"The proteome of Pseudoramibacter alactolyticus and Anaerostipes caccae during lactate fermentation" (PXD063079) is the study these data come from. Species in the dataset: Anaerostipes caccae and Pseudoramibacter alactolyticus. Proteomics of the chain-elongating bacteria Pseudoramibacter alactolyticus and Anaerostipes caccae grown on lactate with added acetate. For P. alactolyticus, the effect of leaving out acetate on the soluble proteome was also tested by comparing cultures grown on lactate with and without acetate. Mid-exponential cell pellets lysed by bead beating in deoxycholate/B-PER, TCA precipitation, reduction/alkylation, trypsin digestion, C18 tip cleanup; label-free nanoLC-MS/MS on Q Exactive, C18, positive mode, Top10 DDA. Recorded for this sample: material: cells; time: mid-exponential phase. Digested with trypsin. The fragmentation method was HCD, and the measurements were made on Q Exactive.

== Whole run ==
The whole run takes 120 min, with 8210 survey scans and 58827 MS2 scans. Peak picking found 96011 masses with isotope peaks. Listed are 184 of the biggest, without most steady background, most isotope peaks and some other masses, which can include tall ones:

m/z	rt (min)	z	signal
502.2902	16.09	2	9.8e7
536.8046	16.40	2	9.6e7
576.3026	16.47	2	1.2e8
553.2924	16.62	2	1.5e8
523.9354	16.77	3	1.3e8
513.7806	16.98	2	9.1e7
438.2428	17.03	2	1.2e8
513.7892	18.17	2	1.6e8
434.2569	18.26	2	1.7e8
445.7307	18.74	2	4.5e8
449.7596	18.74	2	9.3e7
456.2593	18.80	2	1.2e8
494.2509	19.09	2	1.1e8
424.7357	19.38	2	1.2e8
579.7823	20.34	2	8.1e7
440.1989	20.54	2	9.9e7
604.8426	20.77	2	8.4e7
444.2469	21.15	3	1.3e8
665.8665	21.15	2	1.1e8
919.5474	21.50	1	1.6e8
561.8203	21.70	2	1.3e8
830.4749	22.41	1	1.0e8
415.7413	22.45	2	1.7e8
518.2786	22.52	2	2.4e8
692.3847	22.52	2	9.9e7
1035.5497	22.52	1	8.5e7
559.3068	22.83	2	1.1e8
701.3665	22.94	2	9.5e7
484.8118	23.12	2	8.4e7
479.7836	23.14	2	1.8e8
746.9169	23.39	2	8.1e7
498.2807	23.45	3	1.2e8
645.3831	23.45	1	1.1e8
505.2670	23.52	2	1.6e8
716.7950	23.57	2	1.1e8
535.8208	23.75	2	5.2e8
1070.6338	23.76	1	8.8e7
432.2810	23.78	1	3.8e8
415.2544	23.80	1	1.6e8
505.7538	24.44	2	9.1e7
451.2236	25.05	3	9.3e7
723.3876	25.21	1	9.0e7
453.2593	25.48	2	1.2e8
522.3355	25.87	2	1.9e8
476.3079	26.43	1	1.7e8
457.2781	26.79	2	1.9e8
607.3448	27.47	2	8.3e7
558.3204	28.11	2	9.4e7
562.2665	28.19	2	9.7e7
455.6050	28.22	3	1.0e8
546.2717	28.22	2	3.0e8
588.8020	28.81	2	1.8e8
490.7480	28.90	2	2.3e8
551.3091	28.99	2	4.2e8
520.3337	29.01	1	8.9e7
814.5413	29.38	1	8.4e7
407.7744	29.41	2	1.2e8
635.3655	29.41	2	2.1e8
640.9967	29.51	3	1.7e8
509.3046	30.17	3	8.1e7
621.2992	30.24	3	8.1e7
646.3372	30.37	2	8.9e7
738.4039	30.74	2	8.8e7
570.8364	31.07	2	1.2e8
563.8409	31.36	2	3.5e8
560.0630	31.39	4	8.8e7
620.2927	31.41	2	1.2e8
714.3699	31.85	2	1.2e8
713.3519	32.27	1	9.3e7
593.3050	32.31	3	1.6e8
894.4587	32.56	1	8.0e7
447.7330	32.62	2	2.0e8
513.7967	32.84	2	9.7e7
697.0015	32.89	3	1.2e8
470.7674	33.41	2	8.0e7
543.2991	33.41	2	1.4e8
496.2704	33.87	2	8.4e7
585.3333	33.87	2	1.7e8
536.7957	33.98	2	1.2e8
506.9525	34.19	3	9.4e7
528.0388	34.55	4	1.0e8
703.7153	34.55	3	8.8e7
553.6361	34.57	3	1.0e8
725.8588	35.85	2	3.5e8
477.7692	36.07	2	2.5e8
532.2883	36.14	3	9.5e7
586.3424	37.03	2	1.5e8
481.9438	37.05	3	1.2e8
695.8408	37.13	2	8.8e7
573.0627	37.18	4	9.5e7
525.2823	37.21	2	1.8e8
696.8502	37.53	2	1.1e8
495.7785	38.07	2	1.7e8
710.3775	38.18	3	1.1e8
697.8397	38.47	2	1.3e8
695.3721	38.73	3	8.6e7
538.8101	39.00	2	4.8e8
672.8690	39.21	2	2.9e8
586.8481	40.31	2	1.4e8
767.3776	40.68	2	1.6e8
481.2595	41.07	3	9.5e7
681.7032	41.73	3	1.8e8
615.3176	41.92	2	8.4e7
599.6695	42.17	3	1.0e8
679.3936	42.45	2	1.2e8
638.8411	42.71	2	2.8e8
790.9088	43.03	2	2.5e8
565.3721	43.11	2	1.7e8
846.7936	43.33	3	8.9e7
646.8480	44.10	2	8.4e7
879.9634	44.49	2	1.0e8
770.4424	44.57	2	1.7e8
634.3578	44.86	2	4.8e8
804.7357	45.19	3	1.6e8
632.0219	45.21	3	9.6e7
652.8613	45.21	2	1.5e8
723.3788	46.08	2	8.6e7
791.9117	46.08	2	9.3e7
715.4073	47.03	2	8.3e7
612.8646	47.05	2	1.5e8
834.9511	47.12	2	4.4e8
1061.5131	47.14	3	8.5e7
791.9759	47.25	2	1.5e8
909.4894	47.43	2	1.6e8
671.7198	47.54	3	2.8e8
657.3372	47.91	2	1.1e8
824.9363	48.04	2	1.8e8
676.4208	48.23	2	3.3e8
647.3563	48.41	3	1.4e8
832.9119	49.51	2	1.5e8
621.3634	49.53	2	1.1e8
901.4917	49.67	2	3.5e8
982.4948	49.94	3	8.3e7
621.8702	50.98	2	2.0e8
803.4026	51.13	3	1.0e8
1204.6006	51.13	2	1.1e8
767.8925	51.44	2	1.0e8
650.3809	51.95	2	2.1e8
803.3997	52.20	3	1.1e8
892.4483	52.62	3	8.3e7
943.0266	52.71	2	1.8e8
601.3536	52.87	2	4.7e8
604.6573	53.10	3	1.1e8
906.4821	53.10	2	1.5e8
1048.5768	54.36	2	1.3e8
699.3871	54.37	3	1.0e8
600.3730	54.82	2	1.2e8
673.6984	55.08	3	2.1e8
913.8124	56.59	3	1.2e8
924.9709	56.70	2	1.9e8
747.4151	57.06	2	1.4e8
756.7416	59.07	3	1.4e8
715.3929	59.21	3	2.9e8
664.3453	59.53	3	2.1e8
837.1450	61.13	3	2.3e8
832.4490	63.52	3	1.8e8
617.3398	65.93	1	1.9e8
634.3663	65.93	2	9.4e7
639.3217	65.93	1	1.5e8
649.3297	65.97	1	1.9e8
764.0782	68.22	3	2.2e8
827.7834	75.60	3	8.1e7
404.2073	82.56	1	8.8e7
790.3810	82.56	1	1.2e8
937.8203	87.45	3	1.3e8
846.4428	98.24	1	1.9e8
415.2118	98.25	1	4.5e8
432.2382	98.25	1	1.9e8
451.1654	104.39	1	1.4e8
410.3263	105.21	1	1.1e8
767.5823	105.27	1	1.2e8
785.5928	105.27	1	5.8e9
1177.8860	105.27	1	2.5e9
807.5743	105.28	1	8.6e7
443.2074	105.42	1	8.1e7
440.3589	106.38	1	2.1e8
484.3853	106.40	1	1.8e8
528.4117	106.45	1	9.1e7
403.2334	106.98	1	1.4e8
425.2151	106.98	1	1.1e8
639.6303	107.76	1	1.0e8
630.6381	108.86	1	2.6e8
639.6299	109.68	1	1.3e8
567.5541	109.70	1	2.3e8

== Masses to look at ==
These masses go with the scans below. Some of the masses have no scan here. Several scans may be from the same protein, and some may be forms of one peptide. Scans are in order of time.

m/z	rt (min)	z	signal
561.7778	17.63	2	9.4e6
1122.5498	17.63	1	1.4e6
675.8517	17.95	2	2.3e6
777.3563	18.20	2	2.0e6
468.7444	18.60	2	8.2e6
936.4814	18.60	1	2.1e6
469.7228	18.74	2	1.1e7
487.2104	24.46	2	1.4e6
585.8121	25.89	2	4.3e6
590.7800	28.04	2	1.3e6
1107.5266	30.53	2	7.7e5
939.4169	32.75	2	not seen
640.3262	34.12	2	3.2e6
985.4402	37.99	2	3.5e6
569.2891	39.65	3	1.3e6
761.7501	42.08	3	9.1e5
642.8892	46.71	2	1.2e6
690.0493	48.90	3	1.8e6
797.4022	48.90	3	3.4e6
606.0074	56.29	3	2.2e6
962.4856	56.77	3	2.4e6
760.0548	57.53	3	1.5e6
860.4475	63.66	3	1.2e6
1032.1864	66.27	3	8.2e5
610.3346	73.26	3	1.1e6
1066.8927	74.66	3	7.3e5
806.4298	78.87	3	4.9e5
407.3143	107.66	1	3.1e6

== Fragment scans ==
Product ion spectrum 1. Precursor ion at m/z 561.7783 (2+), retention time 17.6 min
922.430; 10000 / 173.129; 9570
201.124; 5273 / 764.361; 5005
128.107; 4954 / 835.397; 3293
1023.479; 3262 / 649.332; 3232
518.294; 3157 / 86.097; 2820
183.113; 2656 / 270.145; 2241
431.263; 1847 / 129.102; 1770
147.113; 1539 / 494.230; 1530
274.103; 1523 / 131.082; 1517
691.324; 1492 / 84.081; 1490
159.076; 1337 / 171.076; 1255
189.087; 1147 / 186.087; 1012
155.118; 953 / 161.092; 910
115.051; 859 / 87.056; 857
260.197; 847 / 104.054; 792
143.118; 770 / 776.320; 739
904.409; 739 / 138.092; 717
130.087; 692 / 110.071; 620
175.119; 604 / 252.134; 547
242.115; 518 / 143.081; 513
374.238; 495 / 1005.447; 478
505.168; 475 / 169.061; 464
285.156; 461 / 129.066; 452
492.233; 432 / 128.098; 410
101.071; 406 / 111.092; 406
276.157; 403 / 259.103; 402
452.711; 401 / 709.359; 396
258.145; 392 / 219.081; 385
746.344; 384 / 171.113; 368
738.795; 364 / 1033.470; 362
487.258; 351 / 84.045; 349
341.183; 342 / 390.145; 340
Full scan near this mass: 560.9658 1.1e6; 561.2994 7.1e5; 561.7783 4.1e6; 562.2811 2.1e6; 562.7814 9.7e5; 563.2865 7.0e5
What each peak is: 84.08 -> imm. K-NH3, 86.10 -> imm. L/I, 87.06 -> imm. N, 104.05 -> imm. M, 129.10 -> y1-H2O, 130.09 -> y1-NH3, 131.08 -> int SA-CO, 147.11 -> y1, 159.08 -> int SA, 161.09 -> int TS-CO, 171.08 -> int TS-H2O, 173.13 -> a2, 183.11 -> b2-H2O, 189.09 -> int TS, 201.12 -> b2, 219.08 -> int MS, 259.10 -> int SGN, 260.20 -> y2, 270.15 -> b3-H2O, 274.10 -> int SAD, 285.16 -> int GNI, 341.18 -> b4-H2O, 374.24 -> y3, 390.15 -> int MSGN, 431.26 -> y4, 452.71 -> y9-H2O++, 518.29 -> y5, 649.33 -> y6, 746.34 -> y7-H2O, 764.36 -> y7, 835.40 -> y8, 922.43 -> y9, 1023.48 -> y10
Rank 1: VTSADMSGNIK, probability 0.99

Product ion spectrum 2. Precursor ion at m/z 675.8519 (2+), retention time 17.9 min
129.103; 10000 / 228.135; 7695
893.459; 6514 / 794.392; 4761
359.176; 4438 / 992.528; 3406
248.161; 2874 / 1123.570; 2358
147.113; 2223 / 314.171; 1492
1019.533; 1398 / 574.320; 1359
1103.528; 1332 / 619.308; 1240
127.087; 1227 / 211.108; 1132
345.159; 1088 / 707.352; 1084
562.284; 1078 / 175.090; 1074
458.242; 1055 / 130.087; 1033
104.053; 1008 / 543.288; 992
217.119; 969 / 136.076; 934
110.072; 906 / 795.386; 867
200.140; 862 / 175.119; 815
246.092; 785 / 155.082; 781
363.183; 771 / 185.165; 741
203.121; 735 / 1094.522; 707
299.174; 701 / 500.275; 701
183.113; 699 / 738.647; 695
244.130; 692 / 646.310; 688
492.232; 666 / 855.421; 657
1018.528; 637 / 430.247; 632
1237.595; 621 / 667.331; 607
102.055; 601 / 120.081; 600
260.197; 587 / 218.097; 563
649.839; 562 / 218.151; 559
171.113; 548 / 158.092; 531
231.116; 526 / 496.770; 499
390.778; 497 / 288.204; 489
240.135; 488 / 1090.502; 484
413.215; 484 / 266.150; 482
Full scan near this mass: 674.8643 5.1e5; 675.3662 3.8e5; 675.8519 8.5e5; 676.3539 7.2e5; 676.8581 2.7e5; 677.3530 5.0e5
What each peak is: 102.06 -> imm. E, 104.05 -> imm. M, 129.10 -> y1-H2O, 130.09 -> y1-NH3, 147.11 -> y1, 200.14 -> a2, 203.12 -> int MV-CO, 211.11 -> b2-NH3, 218.10 -> int NM-CO, 228.14 -> b2, 231.12 -> int MV, 246.09 -> int NM, 248.16 -> y2, 345.16 -> int NMV, 359.18 -> b3, 363.18 -> y3, 430.25 -> a4, 458.24 -> b4, 492.23 -> y4, 496.77 -> y9++, 562.28 -> y10++, 619.31 -> y11++, 667.33 -> parent-NH3++, 707.35 -> y6, 794.39 -> y7, 893.46 -> y8, 992.53 -> y9, 1103.53 -> b10, 1123.57 -> y10
Rank 1: INMVVSSKEDTK, probability 0.99

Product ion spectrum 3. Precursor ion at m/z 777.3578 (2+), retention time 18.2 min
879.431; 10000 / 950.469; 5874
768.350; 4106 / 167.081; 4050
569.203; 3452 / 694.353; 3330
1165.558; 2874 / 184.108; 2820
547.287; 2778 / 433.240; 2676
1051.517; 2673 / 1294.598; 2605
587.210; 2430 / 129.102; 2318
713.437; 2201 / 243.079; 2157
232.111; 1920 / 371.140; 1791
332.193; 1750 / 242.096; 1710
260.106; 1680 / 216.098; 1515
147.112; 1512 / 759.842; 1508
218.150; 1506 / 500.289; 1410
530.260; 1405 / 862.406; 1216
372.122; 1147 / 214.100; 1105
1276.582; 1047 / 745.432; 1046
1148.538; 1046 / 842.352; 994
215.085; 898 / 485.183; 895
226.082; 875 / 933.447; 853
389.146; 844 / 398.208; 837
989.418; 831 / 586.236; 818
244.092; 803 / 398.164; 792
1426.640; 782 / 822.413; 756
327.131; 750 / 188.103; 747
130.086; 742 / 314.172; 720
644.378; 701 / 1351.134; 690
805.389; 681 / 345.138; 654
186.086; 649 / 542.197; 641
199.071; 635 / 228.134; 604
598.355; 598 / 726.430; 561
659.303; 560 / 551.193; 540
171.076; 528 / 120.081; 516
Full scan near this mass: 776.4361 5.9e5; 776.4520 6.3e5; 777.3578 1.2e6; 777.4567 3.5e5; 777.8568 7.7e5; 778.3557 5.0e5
What each peak is: 120.08 -> imm. F, 129.10 -> y1-H2O, 130.09 -> y1-NH3, 147.11 -> y1, 186.09 -> int GQ, 188.10 -> int NT-CO, 216.10 -> int NT, 218.15 -> y2, 226.08 -> int EN-H2O, 232.11 -> a2, 242.10 -> b2-H2O, 243.08 -> b2-NH3, 244.09 -> int EN, 260.11 -> b2, 327.13 -> int ENT-H2O, 332.19 -> y3, 345.14 -> int ENT, 371.14 -> b3-H2O, 372.12 -> b3-NH3, 389.15 -> b3, 433.24 -> y4, 485.18 -> b4-H2O, 530.26 -> y5-NH3, 547.29 -> y5, 586.24 -> b5-H2O, 587.21 -> b5-NH3, 694.35 -> y6, 768.35 -> parent-H2O++, 805.39 -> y7-NH3, 822.41 -> y7, 842.35 -> b8-H2O, 862.41 -> y8-NH3, 879.43 -> y8, 933.45 -> y9-NH3, 950.47 -> y9, 989.42 -> b9-H2O, 1051.52 -> y10, 1148.54 -> y11-NH3, 1165.56 -> y11, 1276.58 -> y12-H2O, 1294.60 -> y12
Rank 1: QMENTAGQFNTNAK, probability 0.99

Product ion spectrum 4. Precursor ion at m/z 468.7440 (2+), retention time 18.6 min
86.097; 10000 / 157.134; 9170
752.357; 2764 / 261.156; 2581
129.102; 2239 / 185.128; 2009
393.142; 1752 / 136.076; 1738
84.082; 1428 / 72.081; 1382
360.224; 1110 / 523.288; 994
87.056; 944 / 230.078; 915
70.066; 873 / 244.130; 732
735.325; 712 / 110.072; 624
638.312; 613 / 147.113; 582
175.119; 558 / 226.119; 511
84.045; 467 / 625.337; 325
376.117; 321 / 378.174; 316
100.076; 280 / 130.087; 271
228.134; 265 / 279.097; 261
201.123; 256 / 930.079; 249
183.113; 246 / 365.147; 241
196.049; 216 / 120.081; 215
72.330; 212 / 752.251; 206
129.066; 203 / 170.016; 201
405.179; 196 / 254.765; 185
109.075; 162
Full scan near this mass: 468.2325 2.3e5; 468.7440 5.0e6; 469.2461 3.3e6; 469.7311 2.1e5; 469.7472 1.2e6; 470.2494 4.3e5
What each peak is: 72.08 -> imm. V, 84.08 -> imm. K-NH3, 86.10 -> imm. L/I, 87.06 -> imm. N, 129.10 -> y1-H2O, 130.09 -> y1-NH3, 136.08 -> imm. Y, 147.11 -> y1, 157.13 -> a2, 185.13 -> b2, 228.13 -> int LN, 230.08 -> int ND, 244.13 -> y2-NH3, 261.16 -> y2, 279.10 -> int DY, 360.22 -> y3, 393.14 -> int NDY, 523.29 -> y4, 638.31 -> y5, 735.33 -> y6-NH3, 752.36 -> y6
Rank 1: ALNDYVNK, probability 0.99

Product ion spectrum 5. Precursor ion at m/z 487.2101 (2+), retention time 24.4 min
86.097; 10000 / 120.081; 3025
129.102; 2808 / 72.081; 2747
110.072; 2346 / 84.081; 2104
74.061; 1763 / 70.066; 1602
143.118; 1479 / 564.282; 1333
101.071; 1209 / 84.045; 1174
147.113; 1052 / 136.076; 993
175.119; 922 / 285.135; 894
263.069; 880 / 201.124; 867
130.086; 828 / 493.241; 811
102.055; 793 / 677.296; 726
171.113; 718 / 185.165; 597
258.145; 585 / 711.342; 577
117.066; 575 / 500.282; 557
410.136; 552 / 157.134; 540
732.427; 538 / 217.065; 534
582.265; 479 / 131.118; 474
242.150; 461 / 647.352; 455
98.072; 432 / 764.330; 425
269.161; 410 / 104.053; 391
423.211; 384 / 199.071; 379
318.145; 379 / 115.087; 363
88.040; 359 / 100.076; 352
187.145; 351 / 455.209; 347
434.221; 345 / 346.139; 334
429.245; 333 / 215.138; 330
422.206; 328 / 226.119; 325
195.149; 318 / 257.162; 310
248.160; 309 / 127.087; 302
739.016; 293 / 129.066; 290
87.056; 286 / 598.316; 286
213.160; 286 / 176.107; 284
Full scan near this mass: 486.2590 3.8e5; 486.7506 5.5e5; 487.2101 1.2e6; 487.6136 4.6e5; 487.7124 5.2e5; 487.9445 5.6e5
What each peak is: 84.05 -> imm. Q-NH3, 84.08 -> imm. K-NH3, 88.04 -> imm. D, 101.07 -> imm. Q, 104.05 -> imm. M, 120.08 -> imm. F, 129.10 -> y1-H2O, 130.09 -> y1-NH3, 147.11 -> y1, 199.07 -> b2-CH4SO, 257.16 -> y2-H2O, 258.15 -> y2-NH3, 263.07 -> b2, 346.14 -> b3-CH4SO, 410.14 -> b3, 422.21 -> y3, 429.25 -> y4-CH4SO, 455.21 -> parent-CH4SO++, 493.24 -> y4, 500.28 -> y5-CH4SO, 564.28 -> y5, 647.35 -> y6-CH4SO, 711.34 -> y6
Rank 1: M[Oxidation]DFAAM[Oxidation]QK, probability 0.99

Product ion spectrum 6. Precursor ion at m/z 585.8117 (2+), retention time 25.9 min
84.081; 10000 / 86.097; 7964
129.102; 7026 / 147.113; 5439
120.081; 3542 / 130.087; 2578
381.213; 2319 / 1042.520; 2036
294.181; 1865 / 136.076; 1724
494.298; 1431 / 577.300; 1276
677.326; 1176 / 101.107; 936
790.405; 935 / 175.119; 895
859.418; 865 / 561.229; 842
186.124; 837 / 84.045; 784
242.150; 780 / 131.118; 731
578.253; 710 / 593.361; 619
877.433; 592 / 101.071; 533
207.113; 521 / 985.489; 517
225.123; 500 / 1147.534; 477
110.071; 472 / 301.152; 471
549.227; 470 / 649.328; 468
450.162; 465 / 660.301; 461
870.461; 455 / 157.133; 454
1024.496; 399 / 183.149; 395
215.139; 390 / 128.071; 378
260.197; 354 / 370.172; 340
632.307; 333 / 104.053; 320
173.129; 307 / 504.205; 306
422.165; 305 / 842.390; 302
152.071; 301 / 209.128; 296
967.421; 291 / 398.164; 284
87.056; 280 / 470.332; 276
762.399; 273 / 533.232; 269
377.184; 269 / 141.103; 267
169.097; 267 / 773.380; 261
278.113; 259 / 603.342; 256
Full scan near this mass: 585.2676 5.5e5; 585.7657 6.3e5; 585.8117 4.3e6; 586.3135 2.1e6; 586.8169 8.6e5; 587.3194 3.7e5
What each peak is: 84.08 -> imm. K-NH3, 86.10 -> imm. L/I, 87.06 -> imm. N, 101.11 -> a1, 120.08 -> imm. F, 129.10 -> y1-H2O, 130.09 -> y1-NH3, 136.08 -> imm. Y, 147.11 -> y1, 169.10 -> b2-NH3, 186.12 -> b2, 278.11 -> int NY, 294.18 -> y2, 301.15 -> b3, 377.18 -> int NYV, 381.21 -> y3, 398.16 -> b4-NH3, 450.16 -> int GDNY, 494.30 -> y4, 561.23 -> b5-NH3, 577.30 -> parent-NH3++, 578.25 -> b5, 593.36 -> y5, 649.33 -> a6, 660.30 -> b6-NH3, 677.33 -> b6, 773.38 -> b7-NH3, 790.41 -> b7, 859.42 -> b8-H2O, 870.46 -> y7, 877.43 -> b8, 985.49 -> y8, 1024.50 -> b9, 1042.52 -> y9
Rank 1: KGDNYVISFK, probability 0.99

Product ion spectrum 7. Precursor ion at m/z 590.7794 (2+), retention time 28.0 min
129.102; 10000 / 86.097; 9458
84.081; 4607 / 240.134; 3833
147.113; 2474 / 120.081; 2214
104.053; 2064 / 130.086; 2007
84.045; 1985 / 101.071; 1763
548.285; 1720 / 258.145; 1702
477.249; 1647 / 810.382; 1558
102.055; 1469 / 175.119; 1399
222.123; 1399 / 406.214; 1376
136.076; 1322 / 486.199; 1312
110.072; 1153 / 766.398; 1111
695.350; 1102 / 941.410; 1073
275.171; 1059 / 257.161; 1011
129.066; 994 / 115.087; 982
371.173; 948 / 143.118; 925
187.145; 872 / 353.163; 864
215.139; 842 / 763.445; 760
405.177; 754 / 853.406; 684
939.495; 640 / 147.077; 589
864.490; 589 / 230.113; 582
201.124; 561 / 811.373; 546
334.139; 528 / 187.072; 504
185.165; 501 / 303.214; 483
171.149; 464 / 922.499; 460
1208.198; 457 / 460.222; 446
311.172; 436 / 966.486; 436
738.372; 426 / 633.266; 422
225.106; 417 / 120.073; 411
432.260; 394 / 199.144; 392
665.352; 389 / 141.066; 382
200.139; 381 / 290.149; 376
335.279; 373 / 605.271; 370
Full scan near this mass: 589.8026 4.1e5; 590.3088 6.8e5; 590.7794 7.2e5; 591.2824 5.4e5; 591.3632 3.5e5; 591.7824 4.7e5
What each peak is: 84.05 -> a1, 84.08 -> imm. K-NH3, 101.07 -> imm. Q, 104.05 -> imm. M, 120.08 -> imm. F, 129.10 -> y1-H2O, 130.09 -> y1-NH3, 147.11 -> y1, 222.12 -> b2-H2O, 240.13 -> b2, 257.16 -> y2-H2O, 258.15 -> y2-NH3, 275.17 -> y2, 290.15 -> int FAA, 334.14 -> int DFA, 353.16 -> b3-H2O, 371.17 -> b3, 405.18 -> int DFAA, 406.21 -> y3, 460.22 -> y4-NH3, 477.25 -> y4, 486.20 -> b4, 548.29 -> y5, 605.27 -> a5, 633.27 -> b5, 695.35 -> y6, 810.38 -> y7, 941.41 -> y8
Rank 1: [Gln->pyro-Glu]-QKMDFAAMQK, probability 0.99

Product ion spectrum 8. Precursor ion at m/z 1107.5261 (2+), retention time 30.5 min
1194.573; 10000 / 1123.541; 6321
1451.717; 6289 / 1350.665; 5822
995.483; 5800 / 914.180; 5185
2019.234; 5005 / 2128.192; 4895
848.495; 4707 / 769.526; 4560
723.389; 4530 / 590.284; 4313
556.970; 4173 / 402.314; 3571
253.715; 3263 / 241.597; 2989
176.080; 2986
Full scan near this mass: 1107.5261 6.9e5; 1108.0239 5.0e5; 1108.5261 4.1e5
What each peak is: 995.48 -> y9, 1123.54 -> y11, 1194.57 -> y12, 1350.67 -> y14, 1451.72 -> y15
Rank 1: IMGQMNSTGVAGAGTNYADQVK with an M+1 precursor, probability 0.60

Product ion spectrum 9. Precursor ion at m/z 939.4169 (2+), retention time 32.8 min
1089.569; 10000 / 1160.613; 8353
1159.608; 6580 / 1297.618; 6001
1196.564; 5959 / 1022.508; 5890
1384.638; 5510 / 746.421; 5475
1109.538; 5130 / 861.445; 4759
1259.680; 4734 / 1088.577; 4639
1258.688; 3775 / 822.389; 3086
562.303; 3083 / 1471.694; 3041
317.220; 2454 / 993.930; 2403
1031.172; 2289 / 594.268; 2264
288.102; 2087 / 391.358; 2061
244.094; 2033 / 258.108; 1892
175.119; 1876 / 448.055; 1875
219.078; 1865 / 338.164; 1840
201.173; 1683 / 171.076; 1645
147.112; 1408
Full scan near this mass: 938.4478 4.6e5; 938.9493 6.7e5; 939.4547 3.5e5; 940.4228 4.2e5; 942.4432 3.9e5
What each peak is: 147.11 -> y1, 219.08 -> b2, 288.10 -> b3-H2O, 317.22 -> y3, 562.30 -> y5, 822.39 -> y7, 1022.51 -> y9, 1109.54 -> y10, 1196.56 -> y11, 1297.62 -> y12, 1384.64 -> y13, 1471.69 -> y14
Rank 1: MSSTSSTSSSLEMNMGLK, probability 0.99

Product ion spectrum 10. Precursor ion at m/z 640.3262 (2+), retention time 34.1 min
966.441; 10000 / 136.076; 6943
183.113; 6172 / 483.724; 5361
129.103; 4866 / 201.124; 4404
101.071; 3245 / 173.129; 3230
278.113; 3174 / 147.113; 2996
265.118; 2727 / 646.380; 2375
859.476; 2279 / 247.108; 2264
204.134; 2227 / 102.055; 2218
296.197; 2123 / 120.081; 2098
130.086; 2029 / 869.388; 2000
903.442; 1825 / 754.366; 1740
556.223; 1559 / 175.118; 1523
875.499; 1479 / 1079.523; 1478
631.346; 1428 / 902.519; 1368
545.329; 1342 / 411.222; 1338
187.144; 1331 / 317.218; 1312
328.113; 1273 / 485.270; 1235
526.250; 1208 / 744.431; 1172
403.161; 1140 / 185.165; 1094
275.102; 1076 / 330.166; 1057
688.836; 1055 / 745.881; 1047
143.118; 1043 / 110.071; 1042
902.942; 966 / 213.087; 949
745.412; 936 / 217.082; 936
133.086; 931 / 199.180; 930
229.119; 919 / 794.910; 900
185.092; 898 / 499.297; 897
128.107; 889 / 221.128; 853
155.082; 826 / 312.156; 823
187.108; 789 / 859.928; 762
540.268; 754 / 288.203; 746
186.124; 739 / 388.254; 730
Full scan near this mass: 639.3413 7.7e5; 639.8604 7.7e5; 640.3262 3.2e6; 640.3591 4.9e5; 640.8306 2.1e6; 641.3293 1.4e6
What each peak is: 129.10 -> y1-H2O, 130.09 -> y1-NH3, 136.08 -> imm. Y, 147.11 -> y1, 173.13 -> a2, 183.11 -> b2-H2O, 185.09 -> int PD-CO, 201.12 -> b2, 213.09 -> int PD, 217.08 -> int DT, 229.12 -> int DL, 247.11 -> int TY-H2O, 265.12 -> int TY, 296.20 -> b3-H2O, 312.16 -> int LDT-H2O, 328.11 -> int PDD, 330.17 -> int LDT, 411.22 -> y3, 483.72 -> y8++, 526.25 -> y4, 540.27 -> y9++, 556.22 -> int PDDLD, 754.37 -> y6, 869.39 -> y7, 966.44 -> y8, 1079.52 -> y9
Rank 1: VTLPDDLDTYK, probability 0.99

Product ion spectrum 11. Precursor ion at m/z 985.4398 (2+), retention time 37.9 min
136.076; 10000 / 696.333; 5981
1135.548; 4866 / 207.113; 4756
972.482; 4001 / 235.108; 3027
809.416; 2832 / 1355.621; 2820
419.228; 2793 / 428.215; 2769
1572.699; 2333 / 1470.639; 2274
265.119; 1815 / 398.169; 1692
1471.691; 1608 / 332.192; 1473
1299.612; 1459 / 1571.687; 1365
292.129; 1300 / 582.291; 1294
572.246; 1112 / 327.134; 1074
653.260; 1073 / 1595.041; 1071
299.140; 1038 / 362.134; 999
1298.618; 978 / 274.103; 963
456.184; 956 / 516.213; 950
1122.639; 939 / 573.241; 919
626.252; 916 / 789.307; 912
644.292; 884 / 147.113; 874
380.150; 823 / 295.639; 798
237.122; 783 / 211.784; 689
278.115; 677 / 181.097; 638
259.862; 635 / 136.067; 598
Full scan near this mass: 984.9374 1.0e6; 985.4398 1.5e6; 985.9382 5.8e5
What each peak is: 136.08 -> imm. Y, 147.11 -> y1, 207.11 -> a2, 235.11 -> b2, 237.12 -> int YT-CO, 265.12 -> int YT, 274.10 -> int TDG, 278.12 -> int NY, 299.14 -> int YY-CO, 327.13 -> int YY, 332.19 -> y3, 398.17 -> b3, 419.23 -> y4, 582.29 -> y5, 653.26 -> b6-H2O, 696.33 -> y6, 809.42 -> y7, 972.48 -> y8, 1135.55 -> y9, 1298.62 -> y10, 1299.61 -> y10 13C, 1355.62 -> y11, 1470.64 -> y12, 1571.69 -> y13, 1572.70 -> y13 13C
Rank 1: AYYTDGYYYINYSGQK with an M+1 precursor, probability 0.99

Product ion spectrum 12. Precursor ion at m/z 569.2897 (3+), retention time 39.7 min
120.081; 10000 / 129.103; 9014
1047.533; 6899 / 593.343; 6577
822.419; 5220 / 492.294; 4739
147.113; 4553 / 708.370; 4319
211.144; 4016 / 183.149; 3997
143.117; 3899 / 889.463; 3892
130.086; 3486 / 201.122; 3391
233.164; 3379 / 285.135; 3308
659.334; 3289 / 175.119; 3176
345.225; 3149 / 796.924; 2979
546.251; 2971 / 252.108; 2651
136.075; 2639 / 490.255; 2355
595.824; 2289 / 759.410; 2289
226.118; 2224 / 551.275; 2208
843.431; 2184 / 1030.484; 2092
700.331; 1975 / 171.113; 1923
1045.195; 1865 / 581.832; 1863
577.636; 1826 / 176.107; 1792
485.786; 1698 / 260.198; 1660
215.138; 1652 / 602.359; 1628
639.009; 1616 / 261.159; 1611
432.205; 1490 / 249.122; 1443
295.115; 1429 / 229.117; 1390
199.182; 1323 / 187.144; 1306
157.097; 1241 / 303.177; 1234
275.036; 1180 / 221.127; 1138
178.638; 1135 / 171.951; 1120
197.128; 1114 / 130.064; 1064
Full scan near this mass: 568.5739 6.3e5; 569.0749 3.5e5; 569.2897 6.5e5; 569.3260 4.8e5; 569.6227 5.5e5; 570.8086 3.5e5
What each peak is: 120.08 -> imm. F, 175.12 -> y1, 226.12 -> int PGA, 233.16 -> a2, 261.16 -> b2, 345.23 -> y3, 432.21 -> int FFH, 492.29 -> y4, 546.25 -> int FFHN, 593.34 -> y5, 659.33 -> b5, 708.37 -> y6, 822.42 -> y7, 1030.48 -> y10-NH3, 1047.53 -> y10
Rank 1: IFFHNPGANDTFGLR, probability 0.99

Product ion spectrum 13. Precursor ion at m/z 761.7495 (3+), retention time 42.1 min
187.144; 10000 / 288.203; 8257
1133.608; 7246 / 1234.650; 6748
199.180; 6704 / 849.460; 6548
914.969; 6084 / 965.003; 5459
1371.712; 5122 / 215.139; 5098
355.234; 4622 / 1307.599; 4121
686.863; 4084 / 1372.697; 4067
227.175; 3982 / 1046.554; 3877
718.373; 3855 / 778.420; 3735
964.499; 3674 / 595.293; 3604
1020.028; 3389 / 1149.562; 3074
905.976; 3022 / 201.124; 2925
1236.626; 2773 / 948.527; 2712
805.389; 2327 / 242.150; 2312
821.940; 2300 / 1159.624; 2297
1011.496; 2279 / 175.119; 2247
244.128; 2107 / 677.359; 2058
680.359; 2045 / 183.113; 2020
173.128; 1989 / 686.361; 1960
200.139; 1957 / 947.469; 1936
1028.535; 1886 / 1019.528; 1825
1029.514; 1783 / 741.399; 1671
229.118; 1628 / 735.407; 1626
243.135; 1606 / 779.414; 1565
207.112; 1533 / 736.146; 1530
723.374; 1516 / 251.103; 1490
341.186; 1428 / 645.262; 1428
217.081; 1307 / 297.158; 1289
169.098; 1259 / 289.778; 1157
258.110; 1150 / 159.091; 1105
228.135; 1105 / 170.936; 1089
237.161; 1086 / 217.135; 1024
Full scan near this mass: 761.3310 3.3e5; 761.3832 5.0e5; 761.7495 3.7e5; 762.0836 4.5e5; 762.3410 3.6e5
What each peak is: 173.13 -> int SI-CO, 175.12 -> y1, 183.11 -> int SI-H2O, 199.18 -> a2, 200.14 -> int QV-CO, 201.12 -> int SI, 227.18 -> b2, 228.14 -> int QV, 242.15 -> int LQ, 258.11 -> int GEA, 355.23 -> b3, 677.36 -> y14-H2O++, 686.36 -> y14++, 686.86 -> y14++ 13C, 778.42 -> y7, 821.94 -> y17++, 849.46 -> y8, 914.97 -> y19++, 948.53 -> y9, 964.50 -> y20++, 965.00 -> y20++ 13C, 1019.53 -> y21-H2O++, 1020.03 -> y21-NH3++, 1028.54 -> y21++, 1133.61 -> y12, 1234.65 -> y13, 1371.71 -> y14
Rank 1: LLQVGEASIHTGGAVANTGLAFR with an M+1 precursor, probability 0.99

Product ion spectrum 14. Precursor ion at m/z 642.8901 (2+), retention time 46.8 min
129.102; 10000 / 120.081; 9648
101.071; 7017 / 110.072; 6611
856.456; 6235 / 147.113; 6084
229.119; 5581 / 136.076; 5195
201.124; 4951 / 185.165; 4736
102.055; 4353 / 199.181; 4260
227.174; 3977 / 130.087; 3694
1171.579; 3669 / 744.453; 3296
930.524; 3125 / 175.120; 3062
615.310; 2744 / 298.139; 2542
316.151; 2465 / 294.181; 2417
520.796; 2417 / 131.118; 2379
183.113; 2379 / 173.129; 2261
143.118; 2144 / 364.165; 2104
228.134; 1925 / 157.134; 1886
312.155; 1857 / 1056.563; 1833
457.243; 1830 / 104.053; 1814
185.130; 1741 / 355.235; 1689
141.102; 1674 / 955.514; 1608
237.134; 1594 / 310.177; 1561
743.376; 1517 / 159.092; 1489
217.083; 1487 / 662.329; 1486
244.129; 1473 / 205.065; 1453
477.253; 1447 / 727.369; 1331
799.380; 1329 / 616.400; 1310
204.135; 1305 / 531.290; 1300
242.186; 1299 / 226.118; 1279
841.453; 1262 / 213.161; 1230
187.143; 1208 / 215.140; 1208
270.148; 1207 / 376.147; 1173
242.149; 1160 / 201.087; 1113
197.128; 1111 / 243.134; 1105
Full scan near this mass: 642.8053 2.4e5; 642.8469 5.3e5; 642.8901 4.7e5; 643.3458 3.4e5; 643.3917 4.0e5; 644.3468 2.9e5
What each peak is: 101.07 -> imm. Q, 129.10 -> y1-H2O, 130.09 -> y1-NH3, 147.11 -> y1, 159.09 -> imm. W, 199.18 -> a2, 227.17 -> b2, 242.19 -> y2-H2O, 355.24 -> b3, 520.80 -> y10-H2O++, 616.40 -> y6, 744.45 -> y8, 930.52 -> y9
Rank 1: LLQWGAGSVLIK, probability 0.80

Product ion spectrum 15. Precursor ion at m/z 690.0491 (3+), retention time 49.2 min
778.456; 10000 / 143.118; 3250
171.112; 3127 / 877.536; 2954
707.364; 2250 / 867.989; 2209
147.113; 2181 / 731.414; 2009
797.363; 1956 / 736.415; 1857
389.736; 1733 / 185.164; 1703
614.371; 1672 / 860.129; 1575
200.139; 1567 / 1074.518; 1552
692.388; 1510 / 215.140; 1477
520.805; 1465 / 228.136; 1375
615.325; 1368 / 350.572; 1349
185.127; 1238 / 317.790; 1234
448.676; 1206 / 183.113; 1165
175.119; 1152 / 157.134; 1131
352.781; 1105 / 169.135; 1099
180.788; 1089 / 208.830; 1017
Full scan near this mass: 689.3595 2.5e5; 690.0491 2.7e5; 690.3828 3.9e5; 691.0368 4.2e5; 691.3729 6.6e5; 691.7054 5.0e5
What each peak is: 143.12 -> a2, 147.11 -> y1, 171.11 -> b2, 200.14 -> int NI-CO, 228.14 -> int NI, 389.74 -> y8++, 778.46 -> y8, 867.99 -> y17++, 877.54 -> y9
Rank 1: AVYPSSVLM[Oxidation]NIVPAHVAGVK, probability 0.90

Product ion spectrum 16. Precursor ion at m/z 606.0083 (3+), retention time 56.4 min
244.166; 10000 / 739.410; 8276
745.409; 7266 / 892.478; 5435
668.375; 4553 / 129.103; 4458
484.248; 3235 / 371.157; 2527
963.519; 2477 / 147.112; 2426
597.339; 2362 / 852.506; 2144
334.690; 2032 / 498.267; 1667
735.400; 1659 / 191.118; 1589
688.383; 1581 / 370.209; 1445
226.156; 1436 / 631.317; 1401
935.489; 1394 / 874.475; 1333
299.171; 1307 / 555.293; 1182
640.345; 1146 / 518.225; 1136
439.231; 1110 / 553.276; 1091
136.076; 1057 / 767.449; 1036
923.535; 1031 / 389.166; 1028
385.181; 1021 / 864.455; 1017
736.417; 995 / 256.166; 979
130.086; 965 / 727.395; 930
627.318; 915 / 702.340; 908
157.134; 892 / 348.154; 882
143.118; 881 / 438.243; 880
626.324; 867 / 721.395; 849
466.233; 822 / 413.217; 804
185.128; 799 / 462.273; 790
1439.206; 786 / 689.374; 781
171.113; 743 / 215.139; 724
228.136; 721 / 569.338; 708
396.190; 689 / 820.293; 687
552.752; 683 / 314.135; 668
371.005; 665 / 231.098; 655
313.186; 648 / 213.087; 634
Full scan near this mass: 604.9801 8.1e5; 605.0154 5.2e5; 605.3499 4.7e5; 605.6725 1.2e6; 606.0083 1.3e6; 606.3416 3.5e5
What each peak is: 129.10 -> a2, 130.09 -> y1-NH3, 147.11 -> y1, 157.13 -> int AI-CO, 185.13 -> int AI, 213.09 -> int TE-H2O, 215.14 -> int TI, 226.16 -> y2-H2O, 231.10 -> int TE, 244.17 -> y2, 256.17 -> int AIA, 313.19 -> int QAI, 389.17 -> int GTET, 396.19 -> b5-NH3, 413.22 -> b5, 466.23 -> b6-H2O, 484.25 -> b6, 569.34 -> y5-H2O, 597.34 -> b7, 668.38 -> b8, 688.38 -> y6, 721.40 -> b9-H2O, 727.40 -> y7-H2O, 739.41 -> b9, 745.41 -> y7, 852.51 -> b10, 874.48 -> y8-H2O, 892.48 -> y8, 923.54 -> b11, 963.52 -> y9
Rank 1: VGGAQAIAALAFGTETIPK with an M+1 precursor, probability 0.99

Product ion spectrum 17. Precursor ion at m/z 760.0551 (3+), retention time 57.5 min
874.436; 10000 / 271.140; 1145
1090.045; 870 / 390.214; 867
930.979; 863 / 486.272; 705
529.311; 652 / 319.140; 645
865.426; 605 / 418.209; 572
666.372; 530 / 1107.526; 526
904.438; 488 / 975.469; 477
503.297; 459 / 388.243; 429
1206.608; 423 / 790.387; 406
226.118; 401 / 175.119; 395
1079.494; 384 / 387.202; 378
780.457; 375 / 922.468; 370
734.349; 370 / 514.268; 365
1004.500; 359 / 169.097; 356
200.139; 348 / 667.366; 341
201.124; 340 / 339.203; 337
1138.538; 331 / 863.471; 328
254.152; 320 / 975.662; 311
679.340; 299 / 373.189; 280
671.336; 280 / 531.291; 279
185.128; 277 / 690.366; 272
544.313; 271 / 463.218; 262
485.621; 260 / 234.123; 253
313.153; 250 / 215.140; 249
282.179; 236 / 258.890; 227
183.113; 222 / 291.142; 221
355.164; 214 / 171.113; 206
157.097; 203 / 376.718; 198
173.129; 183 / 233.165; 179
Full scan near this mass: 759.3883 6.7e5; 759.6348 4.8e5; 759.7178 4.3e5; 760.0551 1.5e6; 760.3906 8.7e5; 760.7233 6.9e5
What each peak is: 157.10 -> b2, 169.10 -> int PA, 173.13 -> int IS-CO, 175.12 -> y1, 183.11 -> int IS-H2O, 185.13 -> int AI, 201.12 -> int IS, 271.14 -> b3, 282.18 -> int IPA, 319.14 -> int GNF, 388.24 -> y3, 390.21 -> a4, 418.21 -> b4, 503.30 -> a5, 514.27 -> b5-NH3, 531.29 -> b5, 790.39 -> y14++, 865.43 -> y16-H2O++, 874.44 -> y16++, 922.47 -> y17-NH3++, 930.98 -> y17++, 1004.50 -> y18++, 1090.05 -> y20++
Rank 1: VGNFIPAISLEGFEEATDGRR, probability 0.90

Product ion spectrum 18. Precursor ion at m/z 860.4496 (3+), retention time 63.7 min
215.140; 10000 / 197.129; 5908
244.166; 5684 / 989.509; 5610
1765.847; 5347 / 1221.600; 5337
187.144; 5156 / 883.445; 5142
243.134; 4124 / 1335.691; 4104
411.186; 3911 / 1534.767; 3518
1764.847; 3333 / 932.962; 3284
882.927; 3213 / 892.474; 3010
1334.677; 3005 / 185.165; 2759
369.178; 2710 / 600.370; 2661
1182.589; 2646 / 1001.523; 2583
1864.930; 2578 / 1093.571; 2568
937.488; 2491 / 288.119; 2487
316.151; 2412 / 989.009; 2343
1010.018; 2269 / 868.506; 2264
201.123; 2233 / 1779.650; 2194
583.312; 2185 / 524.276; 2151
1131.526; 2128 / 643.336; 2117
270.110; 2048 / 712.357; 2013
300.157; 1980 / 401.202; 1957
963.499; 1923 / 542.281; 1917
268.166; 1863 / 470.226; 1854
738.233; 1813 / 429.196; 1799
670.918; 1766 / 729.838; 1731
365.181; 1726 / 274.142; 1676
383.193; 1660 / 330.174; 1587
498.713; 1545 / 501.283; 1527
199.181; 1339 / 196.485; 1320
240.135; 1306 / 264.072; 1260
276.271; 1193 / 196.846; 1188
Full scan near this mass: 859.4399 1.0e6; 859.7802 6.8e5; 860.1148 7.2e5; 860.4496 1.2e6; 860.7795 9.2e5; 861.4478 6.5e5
What each peak is: 187.14 -> a2, 197.13 -> b2-H2O, 215.14 -> b2, 244.17 -> y2, 268.17 -> b3-H2O, 270.11 -> int TAD-H2O, 288.12 -> int TAD, 316.15 -> int DTV, 383.19 -> b4-H2O, 401.20 -> b4, 583.31 -> b6-H2O, 600.37 -> y5, 882.93 -> y15++, 892.47 -> y7, 963.50 -> y8, 989.01 -> y17++, 989.51 -> y17++ 13C, 1221.60 -> y10, 1334.68 -> y11, 1335.69 -> y11 13C, 1534.77 -> y13, 1764.85 -> y15, 1765.85 -> y15 13C
Rank 1: LTADTVLVTEAEIEEAYEKVEPK with an M+2 precursor, probability 0.99

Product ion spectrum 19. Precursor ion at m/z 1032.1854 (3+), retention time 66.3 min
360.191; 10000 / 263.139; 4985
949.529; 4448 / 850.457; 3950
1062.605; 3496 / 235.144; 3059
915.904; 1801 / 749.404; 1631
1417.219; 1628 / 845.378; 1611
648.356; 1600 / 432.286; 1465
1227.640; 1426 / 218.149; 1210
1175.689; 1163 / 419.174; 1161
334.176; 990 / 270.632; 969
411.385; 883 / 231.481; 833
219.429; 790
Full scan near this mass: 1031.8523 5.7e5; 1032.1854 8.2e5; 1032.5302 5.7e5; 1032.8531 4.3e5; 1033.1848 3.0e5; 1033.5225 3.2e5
What each peak is: 218.15 -> y2, 235.14 -> a2, 263.14 -> b2, 334.18 -> b3, 419.17 -> int TTSE, 432.29 -> y4, 648.36 -> y6, 749.40 -> y7, 845.38 -> b15++, 850.46 -> y8, 915.90 -> b17-NH3++, 949.53 -> y9, 1062.61 -> y10, 1175.69 -> y11
Rank 1: YVAADLLSQAEHDEM[Oxidation]ASAILVTTSETLAK with an M+1 precursor, probability 0.80 / YVAADLLSQAEH[Oxidation]DEMASAILVTTSETLAK with an M+1 precursor, probability 0.10
The peaks do not settle the modification site.

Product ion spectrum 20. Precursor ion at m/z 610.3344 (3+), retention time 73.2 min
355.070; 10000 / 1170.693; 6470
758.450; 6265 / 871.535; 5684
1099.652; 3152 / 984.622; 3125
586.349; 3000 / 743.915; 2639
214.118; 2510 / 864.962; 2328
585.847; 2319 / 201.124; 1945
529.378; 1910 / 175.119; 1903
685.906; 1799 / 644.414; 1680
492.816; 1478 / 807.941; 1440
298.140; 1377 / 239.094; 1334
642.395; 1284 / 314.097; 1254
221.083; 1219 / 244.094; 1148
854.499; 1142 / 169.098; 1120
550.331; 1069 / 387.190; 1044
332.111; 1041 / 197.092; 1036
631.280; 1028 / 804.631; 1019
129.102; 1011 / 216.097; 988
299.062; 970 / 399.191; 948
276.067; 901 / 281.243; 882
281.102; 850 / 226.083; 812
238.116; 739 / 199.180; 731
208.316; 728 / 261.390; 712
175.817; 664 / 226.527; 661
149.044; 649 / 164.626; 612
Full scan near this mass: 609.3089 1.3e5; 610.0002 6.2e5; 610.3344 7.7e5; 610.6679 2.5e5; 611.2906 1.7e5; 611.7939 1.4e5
What each peak is: 175.12 -> y1, 197.09 -> b2-NH3, 201.12 -> int SI, 214.12 -> b2, 216.10 -> int NE-CO, 226.08 -> int NE-H2O, 244.09 -> int NE, 314.10 -> int EDS-H2O, 332.11 -> int EDS, 387.19 -> int DSIA, 492.82 -> y8++, 529.38 -> y4, 550.33 -> y9++, 585.85 -> y10++, 586.35 -> y10++ 13C, 642.40 -> y11++, 644.41 -> y5, 685.91 -> y12++, 758.45 -> y6, 807.94 -> y14++, 854.50 -> y7-NH3, 864.96 -> y15++, 871.54 -> y7, 984.62 -> y8, 1099.65 -> y9, 1170.69 -> y10
Rank 1: VNEDSIADILNDLLKR with an M+1 precursor, probability 0.99

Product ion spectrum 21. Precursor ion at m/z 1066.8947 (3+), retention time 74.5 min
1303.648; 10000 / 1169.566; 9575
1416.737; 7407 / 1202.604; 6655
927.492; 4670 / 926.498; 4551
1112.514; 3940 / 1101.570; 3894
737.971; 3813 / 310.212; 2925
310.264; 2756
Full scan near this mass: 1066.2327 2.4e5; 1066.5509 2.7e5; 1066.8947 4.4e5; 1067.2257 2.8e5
What each peak is: 310.21 -> int IPV, 1169.57 -> b11, 1202.60 -> y10, 1303.65 -> y11, 1416.74 -> y12
Rank 1: GIAHVSM[Oxidation]ESQIPVLFGVLTTENIEQAIER with an M+1 precursor, probability 0.50 / GIAH[Oxidation]VSMESQIPVLFGVLTTENIEQAIER with an M+1 precursor, probability 0.10
The peaks do not settle the modification site.

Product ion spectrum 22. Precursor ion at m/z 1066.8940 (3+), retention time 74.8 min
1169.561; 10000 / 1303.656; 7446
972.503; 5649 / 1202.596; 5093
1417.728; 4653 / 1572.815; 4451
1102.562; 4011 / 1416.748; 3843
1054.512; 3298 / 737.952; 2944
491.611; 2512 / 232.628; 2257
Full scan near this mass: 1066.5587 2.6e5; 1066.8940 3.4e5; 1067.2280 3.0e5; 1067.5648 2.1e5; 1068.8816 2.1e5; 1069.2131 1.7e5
What each peak is: 972.50 -> y8, 1169.56 -> b11, 1202.60 -> y10, 1303.66 -> y11, 1416.75 -> y12, 1572.82 -> y14
Rank 1: GIAHVSM[Oxidation]ESQIPVLFGVLTTENIEQAIER with an M+1 precursor, probability 0.50 / GIAH[Oxidation]VSMESQIPVLFGVLTTENIEQAIER with an M+1 precursor, probability 0.10
The peaks do not settle the modification site.

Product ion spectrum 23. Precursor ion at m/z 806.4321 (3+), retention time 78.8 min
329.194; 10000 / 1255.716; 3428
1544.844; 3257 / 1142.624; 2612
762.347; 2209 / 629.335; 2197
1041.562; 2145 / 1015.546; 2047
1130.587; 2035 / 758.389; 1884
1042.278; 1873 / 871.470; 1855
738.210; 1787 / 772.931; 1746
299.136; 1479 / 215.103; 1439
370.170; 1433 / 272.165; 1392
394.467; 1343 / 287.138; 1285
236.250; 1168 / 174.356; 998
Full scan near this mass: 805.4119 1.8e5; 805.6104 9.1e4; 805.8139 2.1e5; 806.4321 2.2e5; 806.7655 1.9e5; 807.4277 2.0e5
What each peak is: 215.10 -> int DV, 287.14 -> int TGAG, 299.14 -> b4-H2O, 329.19 -> y3, 370.17 -> b5-H2O, 629.34 -> y6, 758.39 -> y7, 772.93 -> y15++, 871.47 -> y8, 1015.55 -> y20++, 1041.56 -> y10, 1142.62 -> y11, 1255.72 -> y12, 1544.84 -> y15
Rank 1: SATGAGDVTIAAFLTGLLEGKDPGR, probability 0.90

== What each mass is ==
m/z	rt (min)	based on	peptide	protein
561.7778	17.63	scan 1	VTSADMSGNIK	Lipoprotein (B0M9K7)
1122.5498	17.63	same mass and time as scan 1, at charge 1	VTSADMSGNIK	Lipoprotein (B0M9K7)
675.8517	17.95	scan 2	INMVVSSKEDTK	Lipoprotein (B0M9K7)
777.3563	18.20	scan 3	QMENTAGQFNTNAK	Lipoprotein (B0M9K7)
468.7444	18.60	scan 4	ALNDYVNK	Lipoprotein (B0M9K7)
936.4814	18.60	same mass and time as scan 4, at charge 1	ALNDYVNK	Lipoprotein (B0M9K7)
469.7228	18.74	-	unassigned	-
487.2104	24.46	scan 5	M[Oxidation]DFAAM[Oxidation]QK	Lipoprotein (B0M9K7)
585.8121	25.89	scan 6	KGDNYVISFK	Lipoprotein (B0M9K7)
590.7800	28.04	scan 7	[Gln->pyro-Glu]-QKMDFAAMQK	Lipoprotein (B0M9K7)
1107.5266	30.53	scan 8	IMGQMNSTGVAGAGTNYADQVK with an M+1 precursor (uncertain)	Lipoprotein (B0M9K7), if the peptide is right
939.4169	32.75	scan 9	MSSTSSTSSSLEMNMGLK	Lipoprotein (B0M9K7)
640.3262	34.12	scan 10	VTLPDDLDTYK	Lipoprotein (B0M9K7)
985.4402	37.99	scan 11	AYYTDGYYYINYSGQK with an M+1 precursor	Lipoprotein (B0M9K7)
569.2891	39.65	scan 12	IFFHNPGANDTFGLR	Kinase, PfkB family (B0MI06)
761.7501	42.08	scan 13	LLQVGEASIHTGGAVANTGLAFR with an M+1 precursor	Kinase, PfkB family (B0MI06)
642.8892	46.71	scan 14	LLQWGAGSVLIK (uncertain)	Kinase, PfkB family (B0MI06), if the peptide is right
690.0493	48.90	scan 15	AVYPSSVLM[Oxidation]NIVPAHVAGVK	hisD
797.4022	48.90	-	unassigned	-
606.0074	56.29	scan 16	VGGAQAIAALAFGTETIPK with an M+1 precursor	hisD
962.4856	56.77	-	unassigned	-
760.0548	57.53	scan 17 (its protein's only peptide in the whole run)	VGNFIPAISLEGFEEATDGRR	Radical SAM domain protein (E6MI18) (rests on one peptide)
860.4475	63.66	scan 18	LTADTVLVTEAEIEEAYEKVEPK with an M+2 precursor	hisD
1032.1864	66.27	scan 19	YVAADLLSQAEHDEM[Oxidation]ASAILVTTSETLAK with an M+1 precursor (site uncertain)	hisD
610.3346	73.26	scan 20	VNEDSIADILNDLLKR with an M+1 precursor	hisD
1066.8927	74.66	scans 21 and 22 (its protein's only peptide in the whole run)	GIAHVSM[Oxidation]ESQIPVLFGVLTTENIEQAIER with an M+1 precursor (uncertain)	ribH, if the peptide is right (rests on one peptide)
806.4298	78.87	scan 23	SATGAGDVTIAAFLTGLLEGKDPGR	Kinase, PfkB family (B0MI06)
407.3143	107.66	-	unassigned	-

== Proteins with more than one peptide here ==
- Scans 1, 2, 3, 4, 5, 6, 7, 9, 10 and 11: 10 peptides of Lipoprotein (ANACAC_00130, B0M9K7, Anaerostipes caccae). These scans cover residues 42-52, 55-72, 102-117, 120-143, 153-162, 167-174, 217-228 and 248-258 of its 274 residues. Scan 8 may belong here too.
- Scans 12, 13 and 23: 3 peptides of Kinase, PfkB family (ANACAC_03118, B0MI06, Anaerostipes caccae). These scans cover residues 37-59, 115-129 and 299-323 of its 365 residues. Scan 14 may belong here too.
- Scans 15, 16, 18, 19 and 20: 5 peptides of Histidinol dehydrogenase (hisD, B0MDQ5, Anaerostipes caccae). These scans cover residues 6-21, 60-82, 135-154, 187-205 and 251-279 of its 431 residues.